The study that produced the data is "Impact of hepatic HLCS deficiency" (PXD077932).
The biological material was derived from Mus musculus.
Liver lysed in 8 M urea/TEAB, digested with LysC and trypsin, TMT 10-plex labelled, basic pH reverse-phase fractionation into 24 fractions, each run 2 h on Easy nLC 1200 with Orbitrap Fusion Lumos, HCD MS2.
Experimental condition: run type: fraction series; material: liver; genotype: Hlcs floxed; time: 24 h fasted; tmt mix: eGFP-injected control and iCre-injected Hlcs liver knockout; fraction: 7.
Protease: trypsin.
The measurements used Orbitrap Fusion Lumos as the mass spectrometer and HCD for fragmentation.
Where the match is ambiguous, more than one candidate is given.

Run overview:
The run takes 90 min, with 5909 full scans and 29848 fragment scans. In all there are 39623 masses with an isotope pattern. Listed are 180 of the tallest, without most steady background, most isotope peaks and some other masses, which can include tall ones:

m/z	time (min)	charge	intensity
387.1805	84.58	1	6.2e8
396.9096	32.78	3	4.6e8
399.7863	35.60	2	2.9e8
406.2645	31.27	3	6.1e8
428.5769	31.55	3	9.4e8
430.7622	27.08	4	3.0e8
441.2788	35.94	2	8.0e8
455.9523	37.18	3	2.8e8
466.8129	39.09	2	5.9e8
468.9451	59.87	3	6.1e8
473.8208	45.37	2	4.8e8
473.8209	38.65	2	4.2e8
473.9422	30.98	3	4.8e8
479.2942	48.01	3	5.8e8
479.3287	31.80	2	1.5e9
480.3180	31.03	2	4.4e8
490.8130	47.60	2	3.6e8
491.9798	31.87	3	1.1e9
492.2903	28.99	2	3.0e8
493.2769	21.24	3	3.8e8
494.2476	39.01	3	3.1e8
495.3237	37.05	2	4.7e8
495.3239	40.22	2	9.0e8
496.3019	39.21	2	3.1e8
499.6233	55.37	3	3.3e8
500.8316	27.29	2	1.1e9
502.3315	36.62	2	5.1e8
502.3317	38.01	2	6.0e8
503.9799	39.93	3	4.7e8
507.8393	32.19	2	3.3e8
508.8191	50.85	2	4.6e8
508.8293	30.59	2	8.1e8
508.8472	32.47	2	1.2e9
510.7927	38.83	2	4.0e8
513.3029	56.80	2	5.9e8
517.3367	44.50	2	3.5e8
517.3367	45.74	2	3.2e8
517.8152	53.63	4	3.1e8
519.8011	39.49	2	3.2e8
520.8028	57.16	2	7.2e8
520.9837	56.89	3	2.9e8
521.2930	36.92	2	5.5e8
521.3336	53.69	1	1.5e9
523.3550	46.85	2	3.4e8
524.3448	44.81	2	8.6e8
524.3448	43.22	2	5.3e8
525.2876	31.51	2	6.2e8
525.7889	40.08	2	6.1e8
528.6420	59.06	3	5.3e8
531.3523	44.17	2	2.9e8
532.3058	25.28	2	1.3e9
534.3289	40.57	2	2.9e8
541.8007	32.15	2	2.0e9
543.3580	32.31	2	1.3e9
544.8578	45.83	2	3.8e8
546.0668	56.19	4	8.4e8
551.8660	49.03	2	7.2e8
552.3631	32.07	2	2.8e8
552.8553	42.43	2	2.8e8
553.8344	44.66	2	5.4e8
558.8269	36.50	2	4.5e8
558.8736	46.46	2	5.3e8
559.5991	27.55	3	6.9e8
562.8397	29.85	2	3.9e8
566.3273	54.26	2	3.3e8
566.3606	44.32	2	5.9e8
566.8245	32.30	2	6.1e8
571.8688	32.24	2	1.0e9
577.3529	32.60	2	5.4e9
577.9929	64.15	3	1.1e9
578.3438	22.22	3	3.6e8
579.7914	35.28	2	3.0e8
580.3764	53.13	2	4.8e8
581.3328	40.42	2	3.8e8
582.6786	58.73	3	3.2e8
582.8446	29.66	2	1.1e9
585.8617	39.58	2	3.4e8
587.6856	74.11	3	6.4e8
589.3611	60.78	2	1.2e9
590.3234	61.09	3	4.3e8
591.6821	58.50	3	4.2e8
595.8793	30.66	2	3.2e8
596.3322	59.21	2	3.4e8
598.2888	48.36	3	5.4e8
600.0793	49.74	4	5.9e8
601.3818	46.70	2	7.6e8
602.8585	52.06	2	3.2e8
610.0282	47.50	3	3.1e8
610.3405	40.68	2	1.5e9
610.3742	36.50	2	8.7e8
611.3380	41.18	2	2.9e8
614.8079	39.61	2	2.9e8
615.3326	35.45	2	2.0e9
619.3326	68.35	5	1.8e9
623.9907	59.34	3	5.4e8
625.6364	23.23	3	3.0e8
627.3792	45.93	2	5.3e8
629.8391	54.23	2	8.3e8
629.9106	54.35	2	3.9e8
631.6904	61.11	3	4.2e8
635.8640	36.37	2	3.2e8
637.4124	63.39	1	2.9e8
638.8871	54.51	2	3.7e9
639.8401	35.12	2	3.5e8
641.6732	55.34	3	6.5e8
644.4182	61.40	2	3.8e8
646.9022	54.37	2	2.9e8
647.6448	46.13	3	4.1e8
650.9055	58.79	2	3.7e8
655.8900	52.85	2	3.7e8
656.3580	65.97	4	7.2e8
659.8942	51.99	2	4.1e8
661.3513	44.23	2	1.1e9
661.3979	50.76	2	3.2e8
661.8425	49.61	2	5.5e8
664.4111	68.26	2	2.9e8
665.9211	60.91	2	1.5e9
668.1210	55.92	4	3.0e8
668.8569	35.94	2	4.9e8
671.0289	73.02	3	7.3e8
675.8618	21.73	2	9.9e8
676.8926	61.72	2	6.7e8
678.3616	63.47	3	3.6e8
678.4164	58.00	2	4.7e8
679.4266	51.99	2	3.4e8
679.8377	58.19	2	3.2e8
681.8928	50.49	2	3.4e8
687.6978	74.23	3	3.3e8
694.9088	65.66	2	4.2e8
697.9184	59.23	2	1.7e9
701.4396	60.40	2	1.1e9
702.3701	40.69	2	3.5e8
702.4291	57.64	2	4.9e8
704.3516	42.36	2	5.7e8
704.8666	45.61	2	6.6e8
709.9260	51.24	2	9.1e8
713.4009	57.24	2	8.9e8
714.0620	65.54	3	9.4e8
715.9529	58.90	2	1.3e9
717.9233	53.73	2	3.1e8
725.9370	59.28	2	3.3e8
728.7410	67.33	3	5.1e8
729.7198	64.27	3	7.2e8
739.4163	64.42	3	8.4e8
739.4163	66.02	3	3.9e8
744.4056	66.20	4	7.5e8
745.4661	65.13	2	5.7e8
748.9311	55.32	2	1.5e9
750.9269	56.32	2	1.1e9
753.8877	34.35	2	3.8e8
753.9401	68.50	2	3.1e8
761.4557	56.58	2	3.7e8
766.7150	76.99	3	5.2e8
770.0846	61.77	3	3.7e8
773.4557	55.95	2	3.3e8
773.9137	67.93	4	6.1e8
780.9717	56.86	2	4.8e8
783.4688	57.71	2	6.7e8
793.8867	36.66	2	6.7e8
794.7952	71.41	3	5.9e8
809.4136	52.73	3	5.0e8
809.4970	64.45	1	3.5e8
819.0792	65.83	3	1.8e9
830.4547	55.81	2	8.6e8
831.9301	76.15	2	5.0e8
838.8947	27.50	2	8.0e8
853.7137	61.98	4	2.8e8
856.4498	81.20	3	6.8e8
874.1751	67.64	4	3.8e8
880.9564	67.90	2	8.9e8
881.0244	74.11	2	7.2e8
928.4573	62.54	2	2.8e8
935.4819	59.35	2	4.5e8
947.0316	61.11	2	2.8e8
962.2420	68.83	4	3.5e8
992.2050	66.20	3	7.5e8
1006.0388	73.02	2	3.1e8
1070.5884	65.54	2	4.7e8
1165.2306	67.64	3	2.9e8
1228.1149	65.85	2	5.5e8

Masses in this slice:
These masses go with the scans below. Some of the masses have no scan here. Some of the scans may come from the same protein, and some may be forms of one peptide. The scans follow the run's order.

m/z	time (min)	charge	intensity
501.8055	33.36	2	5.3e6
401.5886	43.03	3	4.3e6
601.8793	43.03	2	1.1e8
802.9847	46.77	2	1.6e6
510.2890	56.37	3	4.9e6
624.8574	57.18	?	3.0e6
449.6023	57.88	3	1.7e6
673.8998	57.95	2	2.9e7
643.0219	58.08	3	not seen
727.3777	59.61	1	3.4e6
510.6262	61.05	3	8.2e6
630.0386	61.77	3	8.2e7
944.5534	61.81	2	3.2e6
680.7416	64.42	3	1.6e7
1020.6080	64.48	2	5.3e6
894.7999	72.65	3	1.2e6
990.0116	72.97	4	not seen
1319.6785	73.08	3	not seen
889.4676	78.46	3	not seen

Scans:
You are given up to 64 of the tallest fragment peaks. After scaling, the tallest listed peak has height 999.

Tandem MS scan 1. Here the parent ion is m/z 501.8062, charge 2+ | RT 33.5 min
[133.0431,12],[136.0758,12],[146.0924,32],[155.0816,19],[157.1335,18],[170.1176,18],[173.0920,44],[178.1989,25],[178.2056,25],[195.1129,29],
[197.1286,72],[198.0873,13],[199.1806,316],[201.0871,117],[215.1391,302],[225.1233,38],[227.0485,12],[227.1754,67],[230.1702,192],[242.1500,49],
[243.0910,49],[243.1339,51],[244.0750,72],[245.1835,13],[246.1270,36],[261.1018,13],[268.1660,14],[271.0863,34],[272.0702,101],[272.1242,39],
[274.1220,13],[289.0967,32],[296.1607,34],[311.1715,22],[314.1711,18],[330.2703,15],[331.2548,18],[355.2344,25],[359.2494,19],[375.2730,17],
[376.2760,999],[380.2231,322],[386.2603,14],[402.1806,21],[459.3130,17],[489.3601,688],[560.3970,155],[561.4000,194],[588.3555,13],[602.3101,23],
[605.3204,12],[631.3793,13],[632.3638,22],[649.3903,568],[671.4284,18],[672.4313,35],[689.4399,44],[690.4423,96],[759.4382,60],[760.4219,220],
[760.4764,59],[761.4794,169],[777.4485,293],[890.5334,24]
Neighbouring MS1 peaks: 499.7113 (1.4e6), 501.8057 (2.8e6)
Ions assigned: a2 at 215.1391, b2-H2O at 225.1233, intact tag at 230.1702, b2 at 243.1339, int. AEA at 272.1242, b3-H2O at 296.1607, b3 at 314.1711, y1-NH3 at 359.2494, y1 at 376.2760, y2 at 489.3601, y3 at 560.3970, y4-H2O at 671.4284, y4 at 689.4399, y5 at 760.4764
Best match: EIAEAIK(+229.16)
Confidence in the match: 99%
From: 45 kDa calcium-binding protein (Sdf4, Q61112)

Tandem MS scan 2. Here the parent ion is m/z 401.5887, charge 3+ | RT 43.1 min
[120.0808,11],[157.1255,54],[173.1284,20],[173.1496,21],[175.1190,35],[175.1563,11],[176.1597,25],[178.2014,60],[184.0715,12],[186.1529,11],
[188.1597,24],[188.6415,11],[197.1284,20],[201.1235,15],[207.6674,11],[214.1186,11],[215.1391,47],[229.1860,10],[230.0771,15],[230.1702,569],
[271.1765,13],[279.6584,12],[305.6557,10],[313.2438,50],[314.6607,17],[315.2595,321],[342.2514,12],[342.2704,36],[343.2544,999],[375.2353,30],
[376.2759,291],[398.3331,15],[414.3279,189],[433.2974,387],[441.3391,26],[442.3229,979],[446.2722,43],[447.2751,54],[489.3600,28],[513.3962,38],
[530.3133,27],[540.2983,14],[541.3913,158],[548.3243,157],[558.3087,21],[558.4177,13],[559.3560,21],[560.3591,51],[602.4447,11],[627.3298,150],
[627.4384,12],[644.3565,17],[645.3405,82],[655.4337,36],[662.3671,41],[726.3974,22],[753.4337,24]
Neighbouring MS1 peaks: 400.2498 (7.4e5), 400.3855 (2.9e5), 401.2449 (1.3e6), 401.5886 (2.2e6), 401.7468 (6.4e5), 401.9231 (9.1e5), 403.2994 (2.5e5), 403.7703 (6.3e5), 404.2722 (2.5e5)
Ions assigned: y1 2+ at 188.6415, int. VN at 214.1186, int. ND at 230.0771, intact tag at 230.1702, a1 at 315.2595, b1 at 343.2544, y1 at 376.2759, a2 at 414.3279, y2 at 433.2974, b2 at 442.3229, a3 at 513.3962, y3-H2O at 530.3133, b3 at 541.3913, y3 at 548.3243, a4 at 627.4384, y4-H2O at 644.3565, y4-NH3 at 645.3405, b4 at 655.4337, y4 at 662.3671, b5-NH3 at 753.4337
Best match: (+229.16)-LVVNDGK(+229.16)
Confidence in the match: 99%
From: Adenosine 5'-monophosphoramidase HINT2 (Hint2, Q9D0S9)

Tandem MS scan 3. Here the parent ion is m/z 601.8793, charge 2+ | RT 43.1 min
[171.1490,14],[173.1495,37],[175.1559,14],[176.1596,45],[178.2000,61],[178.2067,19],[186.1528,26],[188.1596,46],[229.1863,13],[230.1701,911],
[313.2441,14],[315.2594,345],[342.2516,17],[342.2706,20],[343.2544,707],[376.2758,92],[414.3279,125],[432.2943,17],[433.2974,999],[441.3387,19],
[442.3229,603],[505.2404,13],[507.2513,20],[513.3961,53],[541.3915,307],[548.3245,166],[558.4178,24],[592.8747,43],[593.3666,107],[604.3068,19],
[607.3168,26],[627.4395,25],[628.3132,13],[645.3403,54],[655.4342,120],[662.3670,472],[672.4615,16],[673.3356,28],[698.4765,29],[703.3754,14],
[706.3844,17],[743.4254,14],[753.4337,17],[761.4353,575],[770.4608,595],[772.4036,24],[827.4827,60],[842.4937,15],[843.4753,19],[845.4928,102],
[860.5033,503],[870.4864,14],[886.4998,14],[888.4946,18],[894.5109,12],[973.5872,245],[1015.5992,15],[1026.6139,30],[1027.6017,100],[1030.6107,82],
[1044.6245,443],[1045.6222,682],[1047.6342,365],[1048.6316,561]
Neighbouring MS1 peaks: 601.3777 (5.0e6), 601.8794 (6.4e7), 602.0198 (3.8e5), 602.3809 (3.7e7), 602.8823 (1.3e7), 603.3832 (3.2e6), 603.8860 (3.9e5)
The same neutral mass as scan 2, at another charge and at about the same time. The peaks in common include scan 2's b1, b2, b3, b4, y1, y2, y3 and y4.
Ions assigned: intact tag at 230.1701, a1 at 315.2594, b1 at 343.2544, y1 at 376.2758, a2 at 414.3279, y2 at 433.2974, b2 at 442.3229, a3 at 513.3961, b3 at 541.3915, y3 at 548.3245, precursor-H2O 2+ at 592.8747, precursor-NH3 2+ at 593.3666, a4 at 627.4395, y4-NH3 at 645.3403, b4 at 655.4342, y4 at 662.3670, y5-H2O at 743.4254, b5-NH3 at 753.4337, y5 at 761.4353, b5 at 770.4608, b6 at 827.4827, y6-H2O at 842.4937, y6-NH3 at 843.4753, y6 at 860.5033
Best match: (+229.16)-LVVNDGK(+229.16)
Confidence in the match: 99%
From: Adenosine 5'-monophosphoramidase HINT2 (Hint2, Q9D0S9)

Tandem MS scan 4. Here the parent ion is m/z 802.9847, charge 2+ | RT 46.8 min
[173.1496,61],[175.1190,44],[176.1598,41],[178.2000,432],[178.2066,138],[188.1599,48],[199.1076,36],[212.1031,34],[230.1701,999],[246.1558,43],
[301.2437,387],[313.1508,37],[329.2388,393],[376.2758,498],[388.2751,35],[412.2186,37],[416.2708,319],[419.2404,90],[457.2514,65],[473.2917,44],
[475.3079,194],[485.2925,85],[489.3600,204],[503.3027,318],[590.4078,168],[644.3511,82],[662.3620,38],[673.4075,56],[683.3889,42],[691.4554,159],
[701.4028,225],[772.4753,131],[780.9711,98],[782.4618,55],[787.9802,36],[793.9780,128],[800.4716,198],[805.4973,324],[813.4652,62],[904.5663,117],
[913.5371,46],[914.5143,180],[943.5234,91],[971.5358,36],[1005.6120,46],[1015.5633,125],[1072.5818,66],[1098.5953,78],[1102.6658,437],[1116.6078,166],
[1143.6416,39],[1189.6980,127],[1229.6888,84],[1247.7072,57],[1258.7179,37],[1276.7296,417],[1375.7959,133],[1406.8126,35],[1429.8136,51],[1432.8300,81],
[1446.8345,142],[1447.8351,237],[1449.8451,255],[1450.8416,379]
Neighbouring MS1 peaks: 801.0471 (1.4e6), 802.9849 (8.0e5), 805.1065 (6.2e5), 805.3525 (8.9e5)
Ions assigned: int. PT at 199.1076, intact tag at 230.1701, a1 at 301.2437, b1 at 329.2388, y1 at 376.2758, a2 at 388.2751, int. PTVN at 412.2186, b2 at 416.2708, a3 at 475.3079, b3-H2O at 485.2925, y2 at 489.3600, b3 at 503.3027, y3 at 590.4078, a5 at 673.4075, b5-H2O at 683.3889, y4 at 691.4554, b5 at 701.4028, a6 at 772.4753, b6-H2O at 782.4618, precursor-H2O 2+ at 793.9780, b6 at 800.4716, y5 at 805.4973, y6 at 904.5663, b7 at 914.5143, y7 at 1005.6120, b8 at 1015.5633, b9-H2O at 1098.5953, y8 at 1102.6658, b9 at 1116.6078, y9 at 1189.6980, b10 at 1229.6888, y10-H2O at 1258.7179, y10 at 1276.7296
Best match: (+229.16)-VSSPTVNTTLK(+229.16)
Confidence in the match: 99%
From: Kinesin light chain 4 (Klc4, Q9DBS5)

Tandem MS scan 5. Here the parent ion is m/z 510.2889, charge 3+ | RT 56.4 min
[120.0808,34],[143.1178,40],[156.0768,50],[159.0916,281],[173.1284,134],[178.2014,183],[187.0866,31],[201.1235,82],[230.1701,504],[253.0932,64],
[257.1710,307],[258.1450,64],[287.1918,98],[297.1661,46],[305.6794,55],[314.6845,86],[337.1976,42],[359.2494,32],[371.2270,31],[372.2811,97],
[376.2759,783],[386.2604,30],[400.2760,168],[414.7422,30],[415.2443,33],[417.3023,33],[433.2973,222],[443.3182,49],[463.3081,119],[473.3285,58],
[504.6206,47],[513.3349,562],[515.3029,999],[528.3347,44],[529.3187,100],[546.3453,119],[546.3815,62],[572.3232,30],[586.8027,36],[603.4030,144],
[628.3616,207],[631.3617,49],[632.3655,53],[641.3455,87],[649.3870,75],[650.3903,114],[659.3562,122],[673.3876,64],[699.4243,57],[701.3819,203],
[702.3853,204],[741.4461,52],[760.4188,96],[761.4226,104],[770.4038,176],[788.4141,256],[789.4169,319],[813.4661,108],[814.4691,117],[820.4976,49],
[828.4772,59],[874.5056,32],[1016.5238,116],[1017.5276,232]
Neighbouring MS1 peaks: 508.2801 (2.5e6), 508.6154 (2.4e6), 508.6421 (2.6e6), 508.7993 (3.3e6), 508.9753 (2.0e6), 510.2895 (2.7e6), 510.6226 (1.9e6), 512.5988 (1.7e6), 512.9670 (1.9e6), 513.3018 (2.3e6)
Ions assigned: Imm-W at 159.0916, int. SL-CO at 173.1284, int. SL at 201.1235, intact tag at 230.1701, int. DH at 253.0932, y2 2+ at 257.1710, b1 at 287.1918, y3-H2O 2+ at 305.6794, y3 2+ at 314.6845, y1-NH3 at 359.2494, y4 2+ at 371.2270, a2 at 372.2811, y1 at 376.2759, b2 at 400.2760, y5 2+ at 414.7422, y2 at 513.3349, b3 at 515.3029, y3 at 628.3616, a4 at 673.3876, b4 at 701.3819, y4 at 741.4461, a5 at 760.4188, b5-H2O at 770.4038, b5 at 788.4141, y5 at 828.4772, b7 at 1016.5238
Best match: (+229.16)-GLDWSLDHK(+229.16)
Confidence in the match: 99%
From: Regucalcin (Rgn, Q64374)

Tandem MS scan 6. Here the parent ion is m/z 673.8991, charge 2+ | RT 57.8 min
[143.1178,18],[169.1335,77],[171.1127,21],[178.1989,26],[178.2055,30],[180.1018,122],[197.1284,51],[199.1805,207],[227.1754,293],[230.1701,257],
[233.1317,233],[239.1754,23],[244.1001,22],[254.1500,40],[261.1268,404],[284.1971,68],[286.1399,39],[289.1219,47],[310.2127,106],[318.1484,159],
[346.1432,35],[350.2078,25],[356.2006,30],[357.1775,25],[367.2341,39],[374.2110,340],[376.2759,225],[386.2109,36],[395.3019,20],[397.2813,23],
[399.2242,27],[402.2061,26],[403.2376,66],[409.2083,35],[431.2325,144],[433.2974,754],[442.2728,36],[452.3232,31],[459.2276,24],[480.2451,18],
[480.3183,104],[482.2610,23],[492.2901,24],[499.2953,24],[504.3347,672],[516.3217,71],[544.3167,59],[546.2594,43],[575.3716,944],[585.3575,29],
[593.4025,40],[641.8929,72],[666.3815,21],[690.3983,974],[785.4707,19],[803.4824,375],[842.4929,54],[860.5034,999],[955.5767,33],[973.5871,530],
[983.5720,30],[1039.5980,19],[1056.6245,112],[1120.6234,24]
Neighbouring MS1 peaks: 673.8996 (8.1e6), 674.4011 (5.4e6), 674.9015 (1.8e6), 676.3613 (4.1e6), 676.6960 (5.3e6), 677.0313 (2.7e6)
Ions assigned: int. LG-CO at 143.1178, int. LG at 171.1127, a2 at 199.1805, b2 at 227.1754, intact tag at 230.1701, int. LM(+15.99)-CO at 233.1317, int. LM(+15.99) at 261.1268, int. LGL at 284.1971, int. GLD at 286.1399, b3-CH4SO at 310.2127, int. M(+15.99)LG at 318.1484, b3-H2O at 356.2006, int. GLDA at 357.1775, b3 at 374.2110, y1 at 376.2759, int. LGLD at 399.2242, int. LM(+15.99)LG at 431.2325, y2 at 433.2974, b5-CH4SO at 480.3183, y3 at 504.3347, a5 at 516.3217, b5 at 544.3167, y4 at 575.3716, b6-CH4SO at 593.4025, y5 at 690.3983, y6-H2O at 785.4707, y6 at 803.4824, y7-H2O at 842.4929, y7 at 860.5034, y8-H2O at 955.5767, y8 at 973.5871, y9-CH4SO at 1056.6245, y9 at 1120.6234
Best match: ILM(+15.99)LGLDAAGK(+229.16)
Confidence in the match: 99%
From: ADP-ribosylation factor 6 (Arf6, P62331)

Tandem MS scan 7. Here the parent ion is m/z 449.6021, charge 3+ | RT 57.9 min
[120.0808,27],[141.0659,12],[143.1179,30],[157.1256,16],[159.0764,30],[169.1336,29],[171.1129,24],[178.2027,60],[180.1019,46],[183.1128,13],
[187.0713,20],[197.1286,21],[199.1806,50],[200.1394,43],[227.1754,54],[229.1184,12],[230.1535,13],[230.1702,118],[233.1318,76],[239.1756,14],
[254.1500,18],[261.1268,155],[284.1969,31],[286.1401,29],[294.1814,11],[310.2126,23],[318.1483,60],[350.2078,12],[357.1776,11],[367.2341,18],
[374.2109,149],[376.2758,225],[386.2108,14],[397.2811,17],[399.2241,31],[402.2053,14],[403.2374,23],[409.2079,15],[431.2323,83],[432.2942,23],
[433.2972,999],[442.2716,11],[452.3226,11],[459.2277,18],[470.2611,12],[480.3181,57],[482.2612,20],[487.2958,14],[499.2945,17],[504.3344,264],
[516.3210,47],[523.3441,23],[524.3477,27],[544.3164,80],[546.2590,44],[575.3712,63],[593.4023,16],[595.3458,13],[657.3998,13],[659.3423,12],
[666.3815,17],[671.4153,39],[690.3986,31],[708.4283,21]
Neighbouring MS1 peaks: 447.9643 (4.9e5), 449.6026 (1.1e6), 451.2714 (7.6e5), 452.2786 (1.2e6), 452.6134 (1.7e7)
Same neutral mass as scan 6, in a different charge state and at about the same time. Recurring here: that scan's b2, b3, b5, y1, y2, y3, y4 and y5.
Ions assigned: int. LG-CO at 143.1179, int. DA-CO at 159.0764, int. LG at 171.1129, int. DA at 187.0713, a2 at 199.1806, b2 at 227.1754, int. LD at 229.1184, intact tag at 230.1702, int. LM(+15.99)-CO at 233.1318, int. LM(+15.99) at 261.1268, int. LGL at 284.1969, int. GLD at 286.1401, b3-CH4SO at 310.2126, int. M(+15.99)LG at 318.1483, int. GLDA at 357.1776, b3 at 374.2109, y1 at 376.2758, int. LGLD at 399.2241, int. LM(+15.99)LG at 431.2323, y2 at 433.2972, b5-CH4SO at 480.3181, b4 at 487.2958, y3 at 504.3344, a5 at 516.3210, b5 at 544.3164, y4 at 575.3712, b6-CH4SO at 593.4023, b6 at 657.3998, y5 at 690.3986, b7-CH4SO at 708.4283
Best match: ILM(+15.99)LGLDAAGK(+229.16)
Confidence in the match: 99%
From: ADP-ribosylation factor 6 (Arf6, P62331)

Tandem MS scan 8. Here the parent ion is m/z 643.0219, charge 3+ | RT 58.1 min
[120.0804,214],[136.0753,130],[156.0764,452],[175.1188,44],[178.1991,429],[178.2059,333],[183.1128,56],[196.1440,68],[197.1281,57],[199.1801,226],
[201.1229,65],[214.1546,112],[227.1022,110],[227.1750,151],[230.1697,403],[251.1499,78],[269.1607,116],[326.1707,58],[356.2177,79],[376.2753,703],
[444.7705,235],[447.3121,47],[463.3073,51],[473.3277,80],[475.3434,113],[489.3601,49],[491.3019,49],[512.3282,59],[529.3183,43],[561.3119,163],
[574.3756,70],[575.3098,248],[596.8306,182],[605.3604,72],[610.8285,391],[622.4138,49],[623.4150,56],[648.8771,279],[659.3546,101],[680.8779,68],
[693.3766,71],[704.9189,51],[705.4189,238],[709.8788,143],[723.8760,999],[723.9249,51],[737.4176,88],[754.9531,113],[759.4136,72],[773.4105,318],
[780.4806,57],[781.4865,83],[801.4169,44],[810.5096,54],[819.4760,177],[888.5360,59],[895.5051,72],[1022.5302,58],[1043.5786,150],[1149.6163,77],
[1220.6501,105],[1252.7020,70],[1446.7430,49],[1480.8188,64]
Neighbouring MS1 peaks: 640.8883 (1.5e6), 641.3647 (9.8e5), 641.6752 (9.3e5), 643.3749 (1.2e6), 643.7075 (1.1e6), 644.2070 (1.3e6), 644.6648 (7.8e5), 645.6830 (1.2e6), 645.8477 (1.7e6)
Ions assigned: y1 at 156.0764, intact tag at 230.1697, y2-H2O at 251.1499, y2 at 269.1607, int. PEV at 326.1707, b3 2+ at 444.7705, b5 2+ at 575.3098, b6 2+ at 610.8285, b7 2+ at 659.3546, b8 2+ at 723.8760, b9 2+ at 773.4105, b3 at 888.5360, b5 at 1149.6163, b6 at 1220.6501, b8 at 1446.7430
Best match: (+229.16)-K(+229.16)WDTC(+57.02)APEVILH
Confidence in the match: 99%
From: 3'(2'),5'-bisphosphate nucleotidase 1 (Bpnt1, Q9Z0S1)

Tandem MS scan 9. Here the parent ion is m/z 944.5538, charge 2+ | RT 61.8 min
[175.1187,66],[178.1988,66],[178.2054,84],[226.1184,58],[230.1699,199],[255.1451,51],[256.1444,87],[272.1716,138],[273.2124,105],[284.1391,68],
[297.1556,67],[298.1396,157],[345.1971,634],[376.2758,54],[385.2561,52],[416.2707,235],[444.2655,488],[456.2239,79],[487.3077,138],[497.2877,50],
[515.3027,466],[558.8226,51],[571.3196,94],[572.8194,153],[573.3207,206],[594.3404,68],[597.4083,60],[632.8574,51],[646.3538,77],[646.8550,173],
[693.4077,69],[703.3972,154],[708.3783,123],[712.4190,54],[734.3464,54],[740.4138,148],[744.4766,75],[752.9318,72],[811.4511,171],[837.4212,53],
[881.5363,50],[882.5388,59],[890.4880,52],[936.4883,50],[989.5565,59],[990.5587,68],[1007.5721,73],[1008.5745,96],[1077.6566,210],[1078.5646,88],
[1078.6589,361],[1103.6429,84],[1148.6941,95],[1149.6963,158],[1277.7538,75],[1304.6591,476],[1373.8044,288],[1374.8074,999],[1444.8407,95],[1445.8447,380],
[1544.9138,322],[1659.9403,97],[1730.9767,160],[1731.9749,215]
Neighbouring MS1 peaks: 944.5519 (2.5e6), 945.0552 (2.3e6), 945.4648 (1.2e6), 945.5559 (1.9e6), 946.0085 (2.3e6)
Ions assigned: y1 at 175.1187, int. PQ at 226.1184, intact tag at 230.1699, y2-NH3 at 255.1451, y2 at 272.1716, int. APQ at 297.1556, b1 at 345.1971, y3 at 385.2561, a2 at 416.2707, b2 at 444.2655, a3 at 487.3077, b3-H2O at 497.2877, b3 at 515.3027, b9 2+ at 572.8194, b9 2+ M+1 at 573.3207, b4-H2O at 594.3404, y5 at 597.4083, b10 2+ at 646.3538, int. PVHFLV at 693.4077, a5 at 712.4190, b5 at 740.4138, y6 at 744.4766, b6 at 811.4511, y7 at 881.5363, b7-H2O at 890.4880, b8-H2O at 989.5565, b8-H2O M+1 at 990.5587, b8 at 1007.5721, y9 at 1077.6566, y10 at 1148.6941, y12 at 1373.8044, y13 at 1444.8407
Best match: (+229.16)-DVAPQAPVHFLVIPR
Confidence in the match: 99%
From: Adenosine 5'-monophosphoramidase HINT2 (Hint2, Q9D0S9)

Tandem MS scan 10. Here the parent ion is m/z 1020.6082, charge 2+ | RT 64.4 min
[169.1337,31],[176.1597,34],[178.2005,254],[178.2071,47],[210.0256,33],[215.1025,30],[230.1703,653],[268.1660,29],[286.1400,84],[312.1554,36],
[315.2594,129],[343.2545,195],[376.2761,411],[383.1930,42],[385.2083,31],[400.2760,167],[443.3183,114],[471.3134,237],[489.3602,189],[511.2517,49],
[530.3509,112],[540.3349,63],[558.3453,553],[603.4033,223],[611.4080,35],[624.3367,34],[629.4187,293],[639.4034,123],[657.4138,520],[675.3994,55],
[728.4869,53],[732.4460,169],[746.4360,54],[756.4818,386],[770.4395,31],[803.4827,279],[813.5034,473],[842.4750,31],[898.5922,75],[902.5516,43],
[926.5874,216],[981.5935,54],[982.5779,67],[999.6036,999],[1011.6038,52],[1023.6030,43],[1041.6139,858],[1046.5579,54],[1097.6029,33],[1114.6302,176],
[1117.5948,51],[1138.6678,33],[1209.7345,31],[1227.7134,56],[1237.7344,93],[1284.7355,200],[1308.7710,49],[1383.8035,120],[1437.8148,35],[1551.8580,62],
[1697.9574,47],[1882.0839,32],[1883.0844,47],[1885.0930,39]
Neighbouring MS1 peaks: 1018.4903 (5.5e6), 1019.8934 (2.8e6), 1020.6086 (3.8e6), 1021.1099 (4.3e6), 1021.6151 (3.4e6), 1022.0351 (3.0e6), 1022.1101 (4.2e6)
Ions assigned: intact tag at 230.1703, int. PVA at 268.1660, int. GID at 286.1400, int. DPV at 312.1554, a1 at 315.2594, b1 at 343.2545, y1 at 376.2761, int. GIDP at 383.1930, int. VGID at 385.2083, b2 at 400.2760, a3 at 443.3183, b3 at 471.3134, y2 at 489.3602, int. PVAEN at 511.2517, a4 at 530.3509, b4-H2O at 540.3349, b4 at 558.3453, y3 at 603.4033, int. PVAENI at 624.3367, a5 at 629.4187, b5-H2O at 639.4034, b5 at 657.4138, a6 at 728.4869, y4 at 732.4460, b6 at 756.4818, y5 at 803.4827, b7 at 813.5034, a8 at 898.5922, y6 at 902.5516, b8 at 926.5874, y7-H2O at 981.5935, y7-NH3 at 982.5779, y7 at 999.6036, precursor-H2O 2+ at 1011.6038, b9-H2O at 1023.6030, b9 at 1041.6139, y8-NH3 at 1097.6029, y8 at 1114.6302, b10 at 1138.6678, a11 at 1209.7345, y9 at 1227.7134, b11 at 1237.7344, y10 at 1284.7355, b12 at 1308.7710, y11 at 1383.8035, b13 at 1437.8148, b14 at 1551.8580, y15 at 1697.9574
Best match: (+229.16)-LGASVVGIDPVAENIK(+229.16)
Confidence in the match: 99%
From: Ubiquinone biosynthesis O-methyltransferase, mitochondrial (Coq3, Q8BMS4)

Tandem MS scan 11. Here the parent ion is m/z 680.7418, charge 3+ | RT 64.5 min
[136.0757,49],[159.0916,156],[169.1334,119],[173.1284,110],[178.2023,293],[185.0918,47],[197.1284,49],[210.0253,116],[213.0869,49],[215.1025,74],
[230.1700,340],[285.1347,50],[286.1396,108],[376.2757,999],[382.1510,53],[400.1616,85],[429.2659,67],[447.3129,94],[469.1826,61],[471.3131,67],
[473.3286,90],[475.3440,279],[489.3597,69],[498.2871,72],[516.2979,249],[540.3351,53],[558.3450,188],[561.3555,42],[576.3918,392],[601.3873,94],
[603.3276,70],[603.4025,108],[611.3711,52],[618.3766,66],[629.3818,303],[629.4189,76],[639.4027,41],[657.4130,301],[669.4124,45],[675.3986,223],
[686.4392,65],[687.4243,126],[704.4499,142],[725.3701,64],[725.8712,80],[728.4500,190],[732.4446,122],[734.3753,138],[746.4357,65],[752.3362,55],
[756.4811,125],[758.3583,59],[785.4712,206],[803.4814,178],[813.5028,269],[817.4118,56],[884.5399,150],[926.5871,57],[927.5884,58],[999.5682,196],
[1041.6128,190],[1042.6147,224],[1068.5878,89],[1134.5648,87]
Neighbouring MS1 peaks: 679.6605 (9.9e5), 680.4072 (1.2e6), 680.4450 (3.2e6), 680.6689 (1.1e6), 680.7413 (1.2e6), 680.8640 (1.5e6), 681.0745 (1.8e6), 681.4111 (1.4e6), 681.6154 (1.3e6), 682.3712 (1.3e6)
The same neutral mass as scan 10, at another charge and at about the same time. Shared peaks include scan 10's b7, b8, b9, y1, y2, y3, y4 and y5.
Ions assigned: intact tag at 230.1700, int. GID at 286.1396, y1 at 376.2757, b3 at 471.3131, y2 at 489.3597, b4-H2O at 540.3351, b4 at 558.3450, y3 at 603.4025, a5 at 629.4189, b5-H2O at 639.4027, b5 at 657.4130, y4 at 732.4446, b6 at 756.4811, y5 at 803.4814, b7 at 813.5028, y6-H2O at 884.5399, b8 at 926.5871, b8 M+1 at 927.5884, b9 at 1041.6128, b9 M+1 at 1042.6147
Best match: (+229.16)-LGASVVGIDPVAENIK(+229.16)
Confidence in the match: 99%
From: Ubiquinone biosynthesis O-methyltransferase, mitochondrial (Coq3, Q8BMS4)

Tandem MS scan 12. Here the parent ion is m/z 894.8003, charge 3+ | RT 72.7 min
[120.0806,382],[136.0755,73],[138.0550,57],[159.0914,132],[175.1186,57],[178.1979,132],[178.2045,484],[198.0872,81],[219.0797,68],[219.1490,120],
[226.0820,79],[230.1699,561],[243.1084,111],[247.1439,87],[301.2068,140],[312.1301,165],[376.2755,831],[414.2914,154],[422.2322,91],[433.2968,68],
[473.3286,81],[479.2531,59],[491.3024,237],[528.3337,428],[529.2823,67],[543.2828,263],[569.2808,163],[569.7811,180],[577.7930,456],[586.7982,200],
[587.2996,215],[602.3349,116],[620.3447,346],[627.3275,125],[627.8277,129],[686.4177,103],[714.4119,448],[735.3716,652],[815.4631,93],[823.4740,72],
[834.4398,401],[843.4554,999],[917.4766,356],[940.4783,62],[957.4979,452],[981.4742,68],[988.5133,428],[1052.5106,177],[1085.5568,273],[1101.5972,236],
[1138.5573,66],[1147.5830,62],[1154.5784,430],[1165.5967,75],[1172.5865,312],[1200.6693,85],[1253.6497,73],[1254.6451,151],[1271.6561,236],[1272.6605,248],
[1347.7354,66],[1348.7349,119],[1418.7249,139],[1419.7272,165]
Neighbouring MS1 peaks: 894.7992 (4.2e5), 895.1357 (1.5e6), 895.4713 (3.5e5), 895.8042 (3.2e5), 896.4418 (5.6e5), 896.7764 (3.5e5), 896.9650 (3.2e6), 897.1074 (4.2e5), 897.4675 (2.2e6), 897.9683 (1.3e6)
Ions assigned: Imm-F at 120.0806, Imm-W at 159.0914, int. AM(+15.99) at 219.0797, int. VF-CO at 219.1490, intact tag at 230.1699, int. NQ at 243.1084, int. VF at 247.1439, b1 at 301.2068, y1 at 376.2755, b2 at 414.2914, y2 at 491.3024, b3 at 528.3337, y3-H2O at 602.3349, y3 at 620.3447, a4 at 686.4177, b4 at 714.4119, y4 at 735.3716, a5 at 815.4631, y5 at 834.4398, b5 at 843.4554, y6-CH4SO at 917.4766, b6-NH3 at 940.4783, b6 at 957.4979, y6 at 981.4742, y7-CH4SO at 988.5133, y7 at 1052.5106, b7 at 1085.5568, y8-CH4SO at 1101.5972, y8-H2O at 1147.5830, b8-H2O at 1154.5784, y8 at 1165.5967, b8 at 1172.5865, y9-CH4SO at 1200.6693, b9-H2O at 1253.6497, b9 at 1271.6561, b9 M+1 at 1272.6605, y10-CH4SO at 1347.7354, b10 at 1418.7249, b10 M+1 at 1419.7272
Best match: (+229.16)-ALNWENQSVFVLAM(+15.99)VDEDK(+229.16)
Confidence in the match: 99%
From: Regucalcin (Rgn, Q64374)

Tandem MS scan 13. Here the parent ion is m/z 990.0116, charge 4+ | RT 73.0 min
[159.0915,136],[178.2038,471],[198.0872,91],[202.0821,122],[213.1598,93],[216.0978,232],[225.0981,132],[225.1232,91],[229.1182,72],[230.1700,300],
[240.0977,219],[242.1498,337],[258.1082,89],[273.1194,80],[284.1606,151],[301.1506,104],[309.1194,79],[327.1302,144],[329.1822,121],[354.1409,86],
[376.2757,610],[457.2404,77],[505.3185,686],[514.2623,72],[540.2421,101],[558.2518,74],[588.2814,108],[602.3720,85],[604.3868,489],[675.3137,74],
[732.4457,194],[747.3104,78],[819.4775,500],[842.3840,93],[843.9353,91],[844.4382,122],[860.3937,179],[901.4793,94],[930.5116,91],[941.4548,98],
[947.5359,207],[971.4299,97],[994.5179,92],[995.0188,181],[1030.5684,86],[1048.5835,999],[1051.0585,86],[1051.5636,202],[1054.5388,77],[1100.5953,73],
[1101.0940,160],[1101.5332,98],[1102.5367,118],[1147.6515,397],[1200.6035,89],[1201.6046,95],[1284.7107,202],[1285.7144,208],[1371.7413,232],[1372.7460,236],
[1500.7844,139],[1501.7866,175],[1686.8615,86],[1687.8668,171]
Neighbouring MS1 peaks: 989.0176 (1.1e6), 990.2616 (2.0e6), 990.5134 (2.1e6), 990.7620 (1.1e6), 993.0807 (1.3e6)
Ions assigned: Imm-W at 159.0915, int. QS-H2O at 198.0872, int. SN at 202.0821, int. LV at 213.1598, int. QS at 216.0978, int. SH at 225.0981, b2-NH3 at 225.1232, int. VE at 229.1182, intact tag at 230.1700, int. EQ-H2O at 240.0977, b2 at 242.1498, int. EQ at 258.1082, int. SGQ at 273.1194, int. SNV at 301.1506, b3 at 329.1822, int. ESH at 354.1409, y1 at 376.2757, b4 at 457.2404, y2 at 505.3185, b5 at 588.2814, y3 at 604.3868, b6 at 675.3137, y4 at 732.4457, y5 at 819.4775, b8-H2O at 842.3840, y12 2+ at 843.9353, y12 2+ M+1 at 844.4382, b8 at 860.3937, y6-NH3 at 930.5116, y6 at 947.5359, b9-NH3 at 971.4299, y15 2+ at 994.5179, y15 2+ M+1 at 995.0188, y7-H2O at 1030.5684, y7 at 1048.5835, y16 2+ at 1051.0585, y16 2+ M+1 at 1051.5636, y17 2+ at 1100.5953, y17 2+ M+1 at 1101.0940, b10 at 1101.5332, b10 M+1 at 1102.5367, y8 at 1147.6515, b11 at 1200.6035, b11 M+1 at 1201.6046, y9 at 1284.7107, y9 M+1 at 1285.7144, y10 at 1371.7413, y10 M+1 at 1372.7460, y11 at 1500.7844, y11 M+1 at 1501.7866, y12 at 1686.8615, y12 M+1 at 1687.8668
Best match: LQSQMSGQQLVEQSNVVLSTLWESHVTQSQVEK(+229.16)
Confidence in the match: 99%
From: Bifunctional coenzyme A synthase (Coasy, Q9DBL7)

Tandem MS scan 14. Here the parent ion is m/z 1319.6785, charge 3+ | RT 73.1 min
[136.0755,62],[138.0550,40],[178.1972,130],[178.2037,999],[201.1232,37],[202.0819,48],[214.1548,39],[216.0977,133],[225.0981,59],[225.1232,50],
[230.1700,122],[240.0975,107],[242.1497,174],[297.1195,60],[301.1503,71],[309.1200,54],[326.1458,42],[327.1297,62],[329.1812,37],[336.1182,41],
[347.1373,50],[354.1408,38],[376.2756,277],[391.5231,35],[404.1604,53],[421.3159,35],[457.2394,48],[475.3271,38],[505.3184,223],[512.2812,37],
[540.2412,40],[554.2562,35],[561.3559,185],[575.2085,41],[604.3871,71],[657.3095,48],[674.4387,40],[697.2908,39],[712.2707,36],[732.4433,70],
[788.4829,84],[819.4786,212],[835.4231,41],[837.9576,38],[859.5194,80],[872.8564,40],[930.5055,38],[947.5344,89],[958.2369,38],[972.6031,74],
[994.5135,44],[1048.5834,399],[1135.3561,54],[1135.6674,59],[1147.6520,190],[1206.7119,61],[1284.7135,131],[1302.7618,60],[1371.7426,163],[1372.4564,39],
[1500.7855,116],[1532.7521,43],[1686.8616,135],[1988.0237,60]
Same neutral mass as scan 13, at another charge and at about the same time. Recurring here: scan 13's y6, y7, y8, y9, y10, y11, y12 and y15 2+.
Ions assigned: int. LS at 201.1232, int. SN at 202.0819, a2 at 214.1548, int. QS at 216.0977, int. SH at 225.0981, b2-NH3 at 225.1232, intact tag at 230.1700, b2 at 242.1497, int. SNV at 301.1503, b3 at 329.1812, int. SQM at 347.1373, int. ESH at 354.1408, y1 at 376.2756, int. QMSG at 404.1604, b4 at 457.2394, y2 at 505.3184, y3 at 604.3871, y4 at 732.4433, y5 at 819.4786, y12-NH3 2+ at 835.4231, y6-NH3 at 930.5055, y6 at 947.5344, y15 2+ at 994.5135, y7 at 1048.5834, y8 at 1147.6520, y9 at 1284.7135, y10 at 1371.7426, y11 at 1500.7855, y12 at 1686.8616, y15 at 1988.0237
Best match: LQSQMSGQQLVEQSNVVLSTLWESHVTQSQVEK(+229.16)
Confidence in the match: 99%
From: Bifunctional coenzyme A synthase (Coasy, Q9DBL7)

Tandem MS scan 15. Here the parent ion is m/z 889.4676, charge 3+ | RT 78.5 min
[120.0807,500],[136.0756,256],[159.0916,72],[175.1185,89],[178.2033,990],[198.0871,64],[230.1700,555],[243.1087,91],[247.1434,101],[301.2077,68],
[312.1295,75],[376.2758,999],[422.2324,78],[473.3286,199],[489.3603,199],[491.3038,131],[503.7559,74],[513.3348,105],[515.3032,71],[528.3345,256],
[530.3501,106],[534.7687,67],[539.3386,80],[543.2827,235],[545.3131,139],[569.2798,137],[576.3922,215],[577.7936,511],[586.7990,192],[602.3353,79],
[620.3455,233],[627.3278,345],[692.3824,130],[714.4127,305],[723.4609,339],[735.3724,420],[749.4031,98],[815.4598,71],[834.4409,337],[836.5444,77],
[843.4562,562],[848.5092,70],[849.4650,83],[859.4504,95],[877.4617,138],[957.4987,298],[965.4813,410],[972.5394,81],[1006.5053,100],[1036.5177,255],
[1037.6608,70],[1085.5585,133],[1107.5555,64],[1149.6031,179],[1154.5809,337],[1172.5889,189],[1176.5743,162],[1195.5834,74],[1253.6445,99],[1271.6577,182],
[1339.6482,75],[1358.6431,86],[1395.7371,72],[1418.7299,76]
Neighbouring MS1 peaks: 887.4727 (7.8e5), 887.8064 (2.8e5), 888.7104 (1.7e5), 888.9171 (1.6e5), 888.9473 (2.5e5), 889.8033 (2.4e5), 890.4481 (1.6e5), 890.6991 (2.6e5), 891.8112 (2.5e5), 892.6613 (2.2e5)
Relative to scan 12, this peptide measures about 16.00 Da lighter. Shared peaks include scan 12's b8, b9, b10, y1, y2, y3, y4 and y5. Moved by the same mass: that scan's y6 to 965.4813, y7 to 1036.5177, y8 to 1149.6031.
Ions assigned: Imm-F at 120.0807, Imm-W at 159.0916, intact tag at 230.1700, int. NQ at 243.1087, int. VF at 247.1434, b1 at 301.2077, y1 at 376.2758, y2 at 491.3038, b3 at 528.3345, y3-H2O at 602.3353, y3 at 620.3455, b4 at 714.4127, y4 at 735.3724, a5 at 815.4598, y5 at 834.4409, b5 at 843.4562, b6 at 957.4987, y6 at 965.4813, y7 at 1036.5177, b7 at 1085.5585, y8 at 1149.6031, b8-H2O at 1154.5809, b8 at 1172.5889, b9-H2O at 1253.6445, b9 at 1271.6577, y10 at 1395.7371, b10 at 1418.7299
Best match: (+229.16)-ALNWENQSVFVLAMVDEDK(+229.16)
Confidence in the match: 99%
From: Regucalcin (Rgn, Q64374)

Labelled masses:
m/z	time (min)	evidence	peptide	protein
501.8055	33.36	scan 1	EIAEAIK(+229.16)	Sdf4
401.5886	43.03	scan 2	(+229.16)-LVVNDGK(+229.16)	Hint2
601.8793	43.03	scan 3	(+229.16)-LVVNDGK(+229.16)	Hint2
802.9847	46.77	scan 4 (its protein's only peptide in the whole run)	(+229.16)-VSSPTVNTTLK(+229.16)	Klc4 (rests on one peptide)
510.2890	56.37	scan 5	(+229.16)-GLDWSLDHK(+229.16)	Rgn
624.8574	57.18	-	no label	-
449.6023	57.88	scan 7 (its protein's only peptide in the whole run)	ILM(+15.99)LGLDAAGK(+229.16)	Arf6 (rests on one peptide)
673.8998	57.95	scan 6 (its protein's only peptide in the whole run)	ILM(+15.99)LGLDAAGK(+229.16)	Arf6 (rests on one peptide)
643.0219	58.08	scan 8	(+229.16)-K(+229.16)WDTC(+57.02)APEVILH	Bpnt1
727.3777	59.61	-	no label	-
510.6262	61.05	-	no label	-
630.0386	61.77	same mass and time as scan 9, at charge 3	(+229.16)-DVAPQAPVHFLVIPR	Hint2
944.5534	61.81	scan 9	(+229.16)-DVAPQAPVHFLVIPR	Hint2
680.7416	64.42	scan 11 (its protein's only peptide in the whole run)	(+229.16)-LGASVVGIDPVAENIK(+229.16)	Coq3 (rests on one peptide)
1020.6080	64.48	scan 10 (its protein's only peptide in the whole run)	(+229.16)-LGASVVGIDPVAENIK(+229.16)	Coq3 (rests on one peptide)
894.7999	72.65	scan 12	(+229.16)-ALNWENQSVFVLAM(+15.99)VDEDK(+229.16)	Rgn
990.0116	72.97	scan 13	LQSQMSGQQLVEQSNVVLSTLWESHVTQSQVEK(+229.16)	Coasy
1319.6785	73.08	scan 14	LQSQMSGQQLVEQSNVVLSTLWESHVTQSQVEK(+229.16)	Coasy
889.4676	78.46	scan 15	(+229.16)-ALNWENQSVFVLAMVDEDK(+229.16)	Rgn

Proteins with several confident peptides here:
- Scans 2, 3 and 9: 2 peptides of Adenosine 5'-monophosphoramidase HINT2 (Hint2, Q9D0S9). These scans cover residues 80-94 and 133-139 of its 163 residues.
- Scans 5, 12 and 15: 2 peptides of Regucalcin (Rgn, Q64374). These scans cover residues 79-97 and 155-163 of its 299 residues.